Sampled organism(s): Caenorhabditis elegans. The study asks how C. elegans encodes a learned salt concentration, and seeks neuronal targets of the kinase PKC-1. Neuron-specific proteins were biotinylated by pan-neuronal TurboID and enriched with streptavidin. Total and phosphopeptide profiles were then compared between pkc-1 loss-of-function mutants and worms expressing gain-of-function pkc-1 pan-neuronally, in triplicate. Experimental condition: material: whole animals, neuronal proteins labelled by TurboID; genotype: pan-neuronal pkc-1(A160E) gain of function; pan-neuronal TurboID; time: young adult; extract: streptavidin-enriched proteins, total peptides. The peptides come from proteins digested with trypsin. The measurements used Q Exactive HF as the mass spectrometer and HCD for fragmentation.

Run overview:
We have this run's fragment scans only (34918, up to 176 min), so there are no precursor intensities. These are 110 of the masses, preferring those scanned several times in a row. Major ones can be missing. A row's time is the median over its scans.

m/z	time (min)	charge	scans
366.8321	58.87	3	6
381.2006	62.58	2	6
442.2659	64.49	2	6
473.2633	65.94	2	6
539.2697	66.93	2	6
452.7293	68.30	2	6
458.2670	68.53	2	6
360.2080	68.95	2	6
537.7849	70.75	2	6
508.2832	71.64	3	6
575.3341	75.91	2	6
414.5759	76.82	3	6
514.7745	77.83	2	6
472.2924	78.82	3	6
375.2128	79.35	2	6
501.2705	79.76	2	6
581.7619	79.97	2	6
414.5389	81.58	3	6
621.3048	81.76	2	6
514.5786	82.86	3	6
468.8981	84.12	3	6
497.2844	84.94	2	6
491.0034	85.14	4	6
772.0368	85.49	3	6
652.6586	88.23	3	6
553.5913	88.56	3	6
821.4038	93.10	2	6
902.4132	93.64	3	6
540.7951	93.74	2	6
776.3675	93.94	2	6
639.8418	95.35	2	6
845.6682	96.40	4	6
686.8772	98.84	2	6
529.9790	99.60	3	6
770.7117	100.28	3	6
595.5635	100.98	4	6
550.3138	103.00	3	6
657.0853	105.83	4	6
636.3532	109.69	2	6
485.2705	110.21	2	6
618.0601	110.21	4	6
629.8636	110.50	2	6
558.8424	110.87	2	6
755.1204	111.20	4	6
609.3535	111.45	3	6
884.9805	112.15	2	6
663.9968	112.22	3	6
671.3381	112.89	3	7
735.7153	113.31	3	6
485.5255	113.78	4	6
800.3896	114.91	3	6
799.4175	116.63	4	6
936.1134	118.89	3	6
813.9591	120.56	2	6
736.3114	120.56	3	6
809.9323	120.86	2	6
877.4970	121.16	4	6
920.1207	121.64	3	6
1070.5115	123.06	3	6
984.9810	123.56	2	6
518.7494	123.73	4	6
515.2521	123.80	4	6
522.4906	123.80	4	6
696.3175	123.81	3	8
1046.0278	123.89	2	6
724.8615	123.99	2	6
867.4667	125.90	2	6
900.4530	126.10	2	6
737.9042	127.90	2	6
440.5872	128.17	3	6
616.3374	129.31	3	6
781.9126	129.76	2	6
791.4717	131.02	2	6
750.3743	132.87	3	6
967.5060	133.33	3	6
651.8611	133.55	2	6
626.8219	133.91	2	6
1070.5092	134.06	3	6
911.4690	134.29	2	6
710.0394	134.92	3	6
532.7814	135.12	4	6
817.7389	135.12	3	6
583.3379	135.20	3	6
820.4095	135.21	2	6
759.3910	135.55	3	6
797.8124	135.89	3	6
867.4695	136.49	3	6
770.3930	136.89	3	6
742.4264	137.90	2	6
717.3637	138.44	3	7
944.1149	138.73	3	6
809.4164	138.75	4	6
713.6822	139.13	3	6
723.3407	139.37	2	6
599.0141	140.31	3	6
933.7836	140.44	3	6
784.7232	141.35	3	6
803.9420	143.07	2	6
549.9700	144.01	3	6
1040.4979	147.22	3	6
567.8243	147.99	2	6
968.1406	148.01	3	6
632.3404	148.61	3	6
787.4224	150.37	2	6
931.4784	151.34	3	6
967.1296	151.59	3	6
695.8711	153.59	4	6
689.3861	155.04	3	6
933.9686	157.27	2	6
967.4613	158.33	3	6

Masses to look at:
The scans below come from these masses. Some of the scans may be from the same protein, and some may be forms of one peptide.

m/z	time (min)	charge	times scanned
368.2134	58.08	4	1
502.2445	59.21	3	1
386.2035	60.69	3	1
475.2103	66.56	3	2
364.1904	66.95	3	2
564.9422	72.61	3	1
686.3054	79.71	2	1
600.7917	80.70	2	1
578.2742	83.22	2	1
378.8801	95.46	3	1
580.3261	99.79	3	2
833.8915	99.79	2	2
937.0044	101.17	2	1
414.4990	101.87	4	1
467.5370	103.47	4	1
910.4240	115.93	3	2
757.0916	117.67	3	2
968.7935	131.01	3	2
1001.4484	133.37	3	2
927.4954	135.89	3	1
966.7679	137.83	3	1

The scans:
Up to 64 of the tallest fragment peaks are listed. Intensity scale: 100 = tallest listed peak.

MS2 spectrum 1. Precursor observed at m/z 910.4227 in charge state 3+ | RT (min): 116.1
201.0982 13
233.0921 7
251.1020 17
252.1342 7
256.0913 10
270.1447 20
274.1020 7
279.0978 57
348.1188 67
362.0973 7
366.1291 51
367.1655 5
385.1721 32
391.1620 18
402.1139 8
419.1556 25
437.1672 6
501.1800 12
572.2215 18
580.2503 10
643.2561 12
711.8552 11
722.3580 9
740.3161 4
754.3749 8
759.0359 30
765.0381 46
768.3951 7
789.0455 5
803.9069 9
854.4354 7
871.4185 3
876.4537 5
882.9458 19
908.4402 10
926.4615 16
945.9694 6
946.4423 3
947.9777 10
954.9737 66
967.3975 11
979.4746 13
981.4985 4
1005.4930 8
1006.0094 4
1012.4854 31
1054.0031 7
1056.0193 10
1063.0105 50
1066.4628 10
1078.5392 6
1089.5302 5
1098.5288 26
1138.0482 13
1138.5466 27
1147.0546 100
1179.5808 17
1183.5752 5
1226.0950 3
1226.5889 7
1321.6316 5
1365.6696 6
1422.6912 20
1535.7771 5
Peak annotations: none made
Putative peptide: unidentified

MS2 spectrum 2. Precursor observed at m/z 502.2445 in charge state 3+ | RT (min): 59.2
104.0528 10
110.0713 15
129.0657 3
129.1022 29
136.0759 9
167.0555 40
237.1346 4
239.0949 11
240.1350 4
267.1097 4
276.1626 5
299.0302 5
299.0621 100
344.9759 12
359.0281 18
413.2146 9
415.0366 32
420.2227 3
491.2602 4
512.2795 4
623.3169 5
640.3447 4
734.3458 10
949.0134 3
Peak annotations: immonium M 104.0528 | immonium H 110.0713 | y1-H2O+ 129.1022 | immonium Y 136.0759 | b2-NH3+ 240.1350 | y3+ 413.2146 | b3+ 420.2227 | b4+ 491.2602 | y4+ 512.2795 | y5-NH3+ 623.3169 | y5+ 640.3447 | b6+ 734.3458
Putative peptide: KQYAQDMQVHEK
Certainty: 99%
From: ABC transporter domain-containing protein (abcf-1, Q19554)

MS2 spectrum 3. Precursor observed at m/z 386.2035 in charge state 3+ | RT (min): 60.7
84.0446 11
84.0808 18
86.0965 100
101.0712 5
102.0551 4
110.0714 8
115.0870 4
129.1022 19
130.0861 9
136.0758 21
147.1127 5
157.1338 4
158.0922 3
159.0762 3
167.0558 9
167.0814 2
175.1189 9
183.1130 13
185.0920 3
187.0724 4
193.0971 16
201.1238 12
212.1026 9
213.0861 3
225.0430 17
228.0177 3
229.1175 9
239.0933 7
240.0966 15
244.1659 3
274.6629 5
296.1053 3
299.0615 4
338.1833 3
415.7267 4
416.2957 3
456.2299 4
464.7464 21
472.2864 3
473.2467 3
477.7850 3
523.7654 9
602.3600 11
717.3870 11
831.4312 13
Peak annotations: immonium E-H2O 84.0446 | immonium K-NH3 84.0808 | immonium L/I 86.0965 | immonium E 102.0551 | y1-H2O+ 129.1022 | y1-NH3+ 130.0861 | y1+ 147.1127 | int. GE-CO 159.0762 | int. DP-CO 185.0920 | int. GE 187.0724 | a2+ 201.1238 | int. PN 212.1026 | int. DP 213.0861 | b2+ 229.1175 | y3+ 416.2957 | y8-NH3++ 456.2299 | y8++ 464.7464 | y5+ 602.3600 | y6+ 717.3870 | y7+ 831.4312
Putative peptide: IDPNDGELRK
Certainty: 99%
From: ABC transporter domain-containing protein (abcf-1, Q19554)

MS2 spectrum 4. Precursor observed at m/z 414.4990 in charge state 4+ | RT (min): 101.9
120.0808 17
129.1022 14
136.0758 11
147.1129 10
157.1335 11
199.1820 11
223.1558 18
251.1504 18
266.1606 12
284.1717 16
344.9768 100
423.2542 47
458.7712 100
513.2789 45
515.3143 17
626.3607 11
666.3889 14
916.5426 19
Peak annotations: y1-H2O+ 129.1022 | y1+ 147.1129 | a2+ 223.1558 | b2+ 251.1504 | y2-H2O+ 266.1606 | y2+ 284.1717 | b7++ 423.2542 | b8++ 458.7712 | y4+ 513.2789 | b9++ 515.3143 | y5+ 626.3607 | b8+ 916.5426
Putative peptide: HIVRPLEALLTQHK
Certainty: 99%
From: Putative H/ACA ribonucleoprotein complex subunit 4 (dkc-1, O17919)

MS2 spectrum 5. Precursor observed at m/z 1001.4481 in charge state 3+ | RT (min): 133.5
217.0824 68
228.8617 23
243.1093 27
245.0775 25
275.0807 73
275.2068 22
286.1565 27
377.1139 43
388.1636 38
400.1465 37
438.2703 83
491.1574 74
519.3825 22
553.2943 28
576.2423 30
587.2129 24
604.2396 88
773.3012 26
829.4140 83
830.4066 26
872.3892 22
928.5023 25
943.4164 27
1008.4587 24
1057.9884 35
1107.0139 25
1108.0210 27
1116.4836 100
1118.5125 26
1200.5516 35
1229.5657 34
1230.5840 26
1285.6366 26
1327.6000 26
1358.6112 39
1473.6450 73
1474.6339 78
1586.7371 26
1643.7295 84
Peak annotations: b2+ 217.0824 | int. NQ 243.1093 | int. DE 245.0775 | int. C(cam)N 275.0807 | y2+ 275.2068 | int. WV 286.1565 | b3+ 377.1139 | int. C(cam)NL 388.1636 | y3+ 438.2703 | b4+ 491.1574 | y4+ 553.2943 | a5+ 576.2423 | b5-NH3+ 587.2129 | b5+ 604.2396 | b6-NH3+ 773.3012 | y6+ 829.4140 | y16++ 943.4164 | y19++ 1107.0139 | y9+ 1116.4836 | y10+ 1229.5657 | y11+ 1358.6112 | y12+ 1473.6450 | y13+ 1586.7371 | y14+ 1643.7295
Putative peptide: TDC(cam)NLWVVENQGIDEIDGDFEDYKK
Certainty: 99%
From: ABC transporter domain-containing protein (abcf-1, Q19554)

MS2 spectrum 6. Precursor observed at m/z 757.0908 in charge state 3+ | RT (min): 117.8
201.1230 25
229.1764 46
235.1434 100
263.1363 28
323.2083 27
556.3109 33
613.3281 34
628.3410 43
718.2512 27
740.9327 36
Peak annotations: a2+ 235.1434 | b2+ 263.1363 | int. PPK 323.2083 | y6+ 556.3109 | y7+ 613.3281 | y15++ 740.9327
Putative peptide: YVNLGIEPPKGVLLYGPPGTGK
Certainty: 60%
From: 26S proteasome regulatory subunit 7 (rpt-1, Q18787), if the peptide is right

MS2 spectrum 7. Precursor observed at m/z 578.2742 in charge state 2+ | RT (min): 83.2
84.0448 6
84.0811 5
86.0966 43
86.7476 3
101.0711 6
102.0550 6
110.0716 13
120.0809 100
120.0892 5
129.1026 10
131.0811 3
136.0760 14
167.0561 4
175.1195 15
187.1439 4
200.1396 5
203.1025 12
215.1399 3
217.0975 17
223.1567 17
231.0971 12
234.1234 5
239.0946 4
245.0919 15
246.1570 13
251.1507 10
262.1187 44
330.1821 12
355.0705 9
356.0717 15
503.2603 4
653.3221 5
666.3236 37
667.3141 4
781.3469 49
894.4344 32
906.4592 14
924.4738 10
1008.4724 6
Peak annotations: immonium E-H2O 84.0448 | immonium L/I 86.0966 | immonium Q 101.0711 | immonium E 102.0550 | immonium F 120.0809 | immonium Y 136.0760 | y1+ 175.1195 | a2+ 234.1234 | b2-NH3+ 245.0919 | y2+ 246.1570 | b2+ 262.1187 | y4+ 503.2603 | y5+ 666.3236 | b6+ 781.3469 | y7+ 894.4344 | y8+ 1008.4724
Putative peptide: FNIDYQEAR
Certainty: 99%
From: ABC transporter domain-containing protein (abcf-1, Q19554)

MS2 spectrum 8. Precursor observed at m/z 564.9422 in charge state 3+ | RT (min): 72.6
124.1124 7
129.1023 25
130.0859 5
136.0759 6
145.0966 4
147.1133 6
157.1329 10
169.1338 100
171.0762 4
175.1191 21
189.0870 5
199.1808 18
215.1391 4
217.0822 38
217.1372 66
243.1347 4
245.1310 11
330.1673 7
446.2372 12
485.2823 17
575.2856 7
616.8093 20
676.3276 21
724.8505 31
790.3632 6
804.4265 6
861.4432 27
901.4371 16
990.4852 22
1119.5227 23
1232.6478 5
Peak annotations: y1+ 175.1191 | int. SE-CO 189.0870 | int. EI-CO 215.1391 | int. SE 217.0822 | a2+ 217.1372 | int. EI 243.1347 | b2+ 245.1310 | int. SEI 330.1673 | y4+ 446.2372 | y5+ 575.2856 | y11++ 616.8093 | y6+ 676.3276 | y13++ 724.8505 | y14++ 790.3632 | y7+ 804.4265 | y8+ 861.4432 | y9+ 990.4852 | y10+ 1119.5227
Putative peptide: LMSEIEEGKTEAAER
Certainty: 99%
From: ABC transporter domain-containing protein (abcf-1, Q19554)

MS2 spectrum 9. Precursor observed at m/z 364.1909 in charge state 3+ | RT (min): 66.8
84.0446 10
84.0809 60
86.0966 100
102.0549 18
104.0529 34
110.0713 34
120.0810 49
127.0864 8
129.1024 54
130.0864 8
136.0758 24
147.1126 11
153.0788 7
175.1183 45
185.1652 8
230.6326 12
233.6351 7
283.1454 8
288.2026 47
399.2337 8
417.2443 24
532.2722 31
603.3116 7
Peak annotations: immonium E-H2O 84.0446 | immonium K-NH3 84.0809 | immonium L/I 86.0966 | immonium E 102.0549 | immonium M 104.0529 | y1+ 175.1183 | y2+ 288.2026 | y3-H2O+ 399.2337 | y3+ 417.2443 | y4+ 532.2722 | y5+ 603.3116
Putative peptide: MKEVADELR
Certainty: 95%
From: ABC transporter domain-containing protein (abcf-1, Q19554)

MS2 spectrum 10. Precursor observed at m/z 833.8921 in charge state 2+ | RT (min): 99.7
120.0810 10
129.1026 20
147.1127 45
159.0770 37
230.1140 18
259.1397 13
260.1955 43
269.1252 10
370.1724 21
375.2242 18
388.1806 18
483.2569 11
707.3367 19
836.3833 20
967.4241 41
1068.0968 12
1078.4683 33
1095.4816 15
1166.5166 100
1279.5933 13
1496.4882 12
Peak annotations: y1-H2O+ 129.1026 | y1+ 147.1127 | b2+ 159.0770 | int. TQ 230.1140 | y2+ 260.1955 | b4-H2O+ 370.1724 | y3+ 375.2242 | b4+ 388.1806 | b5-H2O+ 483.2569 | y6+ 707.3367 | y7+ 836.3833 | y8+ 967.4241 | y9-NH3+ 1078.4683 | y9+ 1095.4816 | y10+ 1166.5166 | y11+ 1279.5933
Putative peptide: TGTQLAQMENSMDIK
Certainty: 99%
From: ABC transporter domain-containing protein (abcf-1, Q19554)

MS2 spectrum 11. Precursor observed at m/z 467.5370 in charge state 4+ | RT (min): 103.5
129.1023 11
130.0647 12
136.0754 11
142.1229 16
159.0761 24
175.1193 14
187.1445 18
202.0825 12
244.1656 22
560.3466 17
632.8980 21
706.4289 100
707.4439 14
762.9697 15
Peak annotations: int. TG 159.0761 | y1+ 175.1193 | a2+ 187.1445 | a3+ 244.1656 | y5+ 560.3466 | y11++ 632.8980 | y12++ 706.4289 | y13++ 762.9697
Putative peptide: LTGALFQRPPLISAVKR
Certainty: 90%
From: Putative H/ACA ribonucleoprotein complex subunit 4 (dkc-1, O17919)

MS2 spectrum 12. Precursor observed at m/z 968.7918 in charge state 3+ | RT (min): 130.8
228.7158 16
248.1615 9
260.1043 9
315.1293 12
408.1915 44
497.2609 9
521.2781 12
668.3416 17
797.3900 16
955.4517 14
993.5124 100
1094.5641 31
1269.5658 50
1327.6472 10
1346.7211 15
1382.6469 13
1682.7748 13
Peak annotations: y2+ 248.1615 | int. ANE 315.1293 | y3+ 408.1915 | y8++ 497.2609 | y4+ 521.2781 | y5+ 668.3416 | y6+ 797.3900 | b8+ 955.4517 | y8+ 993.5124 | y9+ 1094.5641 | b11+ 1269.5658 | b12+ 1382.6469 | b15+ 1682.7748
Putative peptide: IGWFDQHANEALNGEQTPVEFLC(cam)TK
Certainty: 90%
From: ABC transporter domain-containing protein (abcf-1, Q19554)

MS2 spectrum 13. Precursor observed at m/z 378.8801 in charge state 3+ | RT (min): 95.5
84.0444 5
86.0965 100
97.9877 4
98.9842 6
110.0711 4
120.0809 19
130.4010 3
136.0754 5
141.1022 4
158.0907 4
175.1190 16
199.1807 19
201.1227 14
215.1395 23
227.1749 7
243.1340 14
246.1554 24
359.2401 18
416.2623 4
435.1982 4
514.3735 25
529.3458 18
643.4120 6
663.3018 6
Peak annotations: immonium L/I 86.0965 | immonium Y 136.0754 | y1-NH3+ 158.0907 | y1+ 175.1190 | int. LL-CO 199.1807 | a2+ 201.1227 | int. LL 227.1749 | y2+ 246.1554 | y3+ 359.2401 | int. RYD 435.1982 | b5+ 663.3018
Putative peptide: DIRYDLLAR
Certainty: 80%
From: 26S proteasome regulatory subunit 7 (rpt-1, Q18787), if the peptide is right

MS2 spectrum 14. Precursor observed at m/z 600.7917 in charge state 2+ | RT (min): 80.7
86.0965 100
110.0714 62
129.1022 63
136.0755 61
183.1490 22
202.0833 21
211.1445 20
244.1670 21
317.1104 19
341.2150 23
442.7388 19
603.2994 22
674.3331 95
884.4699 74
Peak annotations: immonium L/I 86.0965 | int. PI-CO 183.1490 | b2+ 202.0833 | int. PI 211.1445 | b3+ 317.1104 | y7++ 442.7388 | y4+ 603.2994 | y5+ 674.3331 | y7+ 884.4699
Putative peptide: SNDPIAQNWR
Certainty: 90%
From: Uncharacterized protein K12H4.5 (K12H4.5, P34526)

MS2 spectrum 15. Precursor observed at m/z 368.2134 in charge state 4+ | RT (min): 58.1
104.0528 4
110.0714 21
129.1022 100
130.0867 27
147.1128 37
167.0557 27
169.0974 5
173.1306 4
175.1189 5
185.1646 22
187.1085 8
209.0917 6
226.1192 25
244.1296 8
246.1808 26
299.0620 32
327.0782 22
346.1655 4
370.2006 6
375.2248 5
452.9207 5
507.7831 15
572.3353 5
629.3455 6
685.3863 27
Peak annotations: y1-H2O+ 129.1022 | y1-NH3+ 130.0867 | y1+ 147.1128 | a2+ 185.1646 | y2+ 246.1808 | y3+ 375.2248 | y12+++ 452.9207 | y9++ 507.7831 | y11++ 629.3455 | y6+ 685.3863
Putative peptide: IVDKSNKPNVEVK
Certainty: 99%
From: Endoplasmic reticulum chaperone BiP homolog (hsp-4, P20163)

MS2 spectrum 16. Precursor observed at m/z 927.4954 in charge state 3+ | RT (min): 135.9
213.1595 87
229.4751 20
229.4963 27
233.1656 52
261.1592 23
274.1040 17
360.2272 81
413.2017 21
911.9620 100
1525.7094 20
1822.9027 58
Peak annotations: b2+ 213.1595 | int. LF-CO 233.1656 | int. LF 261.1592 | int. TDG 274.1040 | b3+ 360.2272 | int. PTVD 413.2017 | y17++ 911.9620 | y17+ 1822.9027
Putative peptide: VLFILTDGVPTVDTYTDEVAAGDKLK
Certainty: 60%
From: VWFA domain-containing protein (CELE_T19D12.4, O76836), if the peptide is right

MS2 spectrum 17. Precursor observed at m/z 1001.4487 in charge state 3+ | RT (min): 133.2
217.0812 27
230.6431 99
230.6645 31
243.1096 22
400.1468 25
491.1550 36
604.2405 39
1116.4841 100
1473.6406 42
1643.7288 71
The same precursor as scan 5 and at about the same time. The peaks in common include scan 5's b2+, b4+, b5+, y9+, y12+ and y14+.
Peak annotations: b2+ 217.0812 | int. NQ 243.1096 | b4+ 491.1550 | b5+ 604.2405 | y9+ 1116.4841 | y12+ 1473.6406 | y14+ 1643.7288
Putative peptide: TDC(cam)NLWVVENQGIDEIDGDFEDYKK
Certainty: 90%
From: ABC transporter domain-containing protein (abcf-1, Q19554)

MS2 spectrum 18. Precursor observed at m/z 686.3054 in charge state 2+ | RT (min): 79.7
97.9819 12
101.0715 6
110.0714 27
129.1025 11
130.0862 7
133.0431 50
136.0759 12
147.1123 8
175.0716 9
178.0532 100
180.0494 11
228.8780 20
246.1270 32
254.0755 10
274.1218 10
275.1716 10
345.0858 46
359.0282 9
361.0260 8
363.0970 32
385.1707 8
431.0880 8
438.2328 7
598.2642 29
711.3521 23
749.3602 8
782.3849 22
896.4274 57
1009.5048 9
Peak annotations: y1-H2O+ 129.1025 | y1-NH3+ 130.0862 | immonium C(cam) 133.0431 | immonium Y 136.0759 | y1+ 147.1123 | a2+ 175.0716 | int. C(cam)I-CO 246.1270 | int. C(cam)I 274.1218 | y3+ 275.1716 | b3-H2O+ 345.0858 | b3+ 363.0970 | y4+ 438.2328 | y5+ 598.2642 | y6+ 711.3521 | y7+ 782.3849 | y8+ 896.4274 | y9+ 1009.5048
Putative peptide: DSC(cam)INAIC(cam)YGAK
Certainty: 99%
From: Putative H/ACA ribonucleoprotein complex subunit 4 (dkc-1, O17919)

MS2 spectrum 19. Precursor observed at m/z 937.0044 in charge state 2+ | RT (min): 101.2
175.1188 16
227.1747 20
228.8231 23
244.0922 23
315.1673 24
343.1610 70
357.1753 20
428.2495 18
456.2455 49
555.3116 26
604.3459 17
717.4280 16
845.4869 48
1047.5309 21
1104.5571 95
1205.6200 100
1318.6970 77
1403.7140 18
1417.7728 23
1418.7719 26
Peak annotations: y1+ 175.1188 | b3+ 244.0922 | a4+ 315.1673 | b4+ 343.1610 | int. DGAI 357.1753 | a5+ 428.2495 | b5+ 456.2455 | b6+ 555.3116 | y5+ 604.3459 | y6+ 717.4280 | y8+ 845.4869 | y10+ 1047.5309 | y11+ 1104.5571 | y12+ 1205.6200 | y13+ 1318.6970 | y14+ 1417.7728 | y14+ 13C 1418.7719
Putative peptide: AGDVIVLTGSDGAITTQVR
Certainty: 99%
From: Eukaryotic translation initiation factor 5B (iffb-1, G5EGT7)

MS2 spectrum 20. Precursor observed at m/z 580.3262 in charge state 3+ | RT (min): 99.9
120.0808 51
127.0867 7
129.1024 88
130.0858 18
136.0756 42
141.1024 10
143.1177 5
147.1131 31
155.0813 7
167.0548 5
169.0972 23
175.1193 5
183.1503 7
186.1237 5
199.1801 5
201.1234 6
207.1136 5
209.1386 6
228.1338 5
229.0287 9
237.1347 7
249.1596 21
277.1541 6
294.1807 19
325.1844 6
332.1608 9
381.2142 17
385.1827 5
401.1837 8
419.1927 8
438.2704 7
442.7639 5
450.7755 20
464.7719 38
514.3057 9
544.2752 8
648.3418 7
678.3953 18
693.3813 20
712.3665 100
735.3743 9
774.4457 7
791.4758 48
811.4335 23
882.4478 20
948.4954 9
Peak annotations: immonium F 120.0808 | int. GP-CO 127.0867 | y1-H2O+ 129.1024 | y1-NH3+ 130.0858 | immonium Y 136.0756 | y1+ 147.1131 | int. GP 155.0813 | b2-NH3+ 169.0972 | b2+ 186.1237 | int. HV-CO 209.1386 | int. LN 228.1338 | int. HV 237.1347 | y2-NH3+ 277.1541 | y2+ 294.1807 | int. PLN 325.1844 | int. PAY 332.1608 | y3+ 381.2142 | int. PAYS 419.1927 | int. PLNL 438.2704 | b9++ 464.7719 | b10++ 514.3057 | y4+ 544.2752 | b7+ 678.3953 | y12++ 693.3813 | y6+ 712.3665 | b8-NH3+ 774.4457 | b8+ 791.4758 | y7+ 811.4335 | y8+ 948.4954
Putative peptide: KGPAPLNLHVPAYSFK
Certainty: 99%
From: Cytochrome b-c1 complex subunit Rieske, mitochondrial (isp-1, O44512)

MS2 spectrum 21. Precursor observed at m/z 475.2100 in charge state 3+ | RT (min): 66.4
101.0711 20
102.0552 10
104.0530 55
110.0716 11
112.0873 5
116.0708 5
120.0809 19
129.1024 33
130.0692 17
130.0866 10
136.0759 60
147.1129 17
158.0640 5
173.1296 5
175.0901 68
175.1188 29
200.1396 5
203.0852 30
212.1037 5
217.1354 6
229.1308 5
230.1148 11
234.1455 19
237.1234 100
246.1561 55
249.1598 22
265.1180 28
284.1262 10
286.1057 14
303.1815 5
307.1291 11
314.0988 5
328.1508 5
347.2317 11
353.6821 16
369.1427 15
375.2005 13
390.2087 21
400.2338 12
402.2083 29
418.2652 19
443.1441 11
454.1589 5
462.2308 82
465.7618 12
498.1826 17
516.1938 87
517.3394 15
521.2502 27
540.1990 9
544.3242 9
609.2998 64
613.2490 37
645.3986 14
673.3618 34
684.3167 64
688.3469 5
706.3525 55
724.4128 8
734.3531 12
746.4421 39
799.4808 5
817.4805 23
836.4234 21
Peak annotations: none made
Putative peptide: no reliable match

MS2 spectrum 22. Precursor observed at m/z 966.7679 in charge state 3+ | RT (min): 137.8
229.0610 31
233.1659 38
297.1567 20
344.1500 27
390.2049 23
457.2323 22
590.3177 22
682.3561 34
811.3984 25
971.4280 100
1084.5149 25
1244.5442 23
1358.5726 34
Peak annotations: a2+ 233.1659 | int. PAQ 297.1567 | b3+ 390.2049 | y6+ 682.3561 | y7+ 811.3984 | y8+ 971.4280 | y9+ 1084.5149 | y10+ 1244.5442
Putative peptide: FIEYDPAQQMGIFNC(cam)IC(cam)ESGTYVR
Certainty: 90%
From: Putative H/ACA ribonucleoprotein complex subunit 4 (dkc-1, O17919)

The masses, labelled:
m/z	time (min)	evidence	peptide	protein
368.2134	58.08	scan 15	IVDKSNKPNVEVK	hsp-4
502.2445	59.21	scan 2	KQYAQDMQVHEK	abcf-1
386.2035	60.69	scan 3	IDPNDGELRK	abcf-1
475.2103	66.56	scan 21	unlabelled	-
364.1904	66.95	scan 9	MKEVADELR	abcf-1
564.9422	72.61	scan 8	LMSEIEEGKTEAAER	abcf-1
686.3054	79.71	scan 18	DSC(cam)INAIC(cam)YGAK	dkc-1
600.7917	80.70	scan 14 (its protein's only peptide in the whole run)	SNDPIAQNWR	K12H4.5 (rests on one peptide)
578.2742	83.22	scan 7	FNIDYQEAR	abcf-1
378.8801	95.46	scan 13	DIRYDLLAR (uncertain)	rpt-1, if the peptide is right
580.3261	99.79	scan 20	KGPAPLNLHVPAYSFK	isp-1
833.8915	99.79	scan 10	TGTQLAQMENSMDIK	abcf-1
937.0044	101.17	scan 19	AGDVIVLTGSDGAITTQVR	iffb-1
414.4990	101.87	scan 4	HIVRPLEALLTQHK	dkc-1
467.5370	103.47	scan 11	LTGALFQRPPLISAVKR	dkc-1
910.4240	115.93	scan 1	unlabelled	-
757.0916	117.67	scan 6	YVNLGIEPPKGVLLYGPPGTGK (uncertain)	rpt-1, if the peptide is right
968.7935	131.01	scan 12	IGWFDQHANEALNGEQTPVEFLC(cam)TK	abcf-1
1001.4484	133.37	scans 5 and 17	TDC(cam)NLWVVENQGIDEIDGDFEDYKK	abcf-1
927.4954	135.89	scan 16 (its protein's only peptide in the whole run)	VLFILTDGVPTVDTYTDEVAAGDKLK (uncertain)	VWFA domain-containing protein (O76836), if the peptide is right (rests on one peptide)
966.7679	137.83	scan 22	FIEYDPAQQMGIFNC(cam)IC(cam)ESGTYVR	dkc-1

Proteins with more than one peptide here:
- Scans 2, 3, 5, 7, 8, 9, 10, 12 and 17: 8 peptides of ABC transporter domain-containing protein (abcf-1, Q19554). These scans cover residues 67-81, 173-196, 314-325, 454-463, 469-502 and 584-608 of its 622 residues.
- Scans 4, 11, 18 and 22: 4 peptides of Putative H/ACA ribonucleoprotein complex subunit 4 (dkc-1, O17919). These scans cover residues 164-180, 192-215, 272-285 and 291-302 of its 445 residues.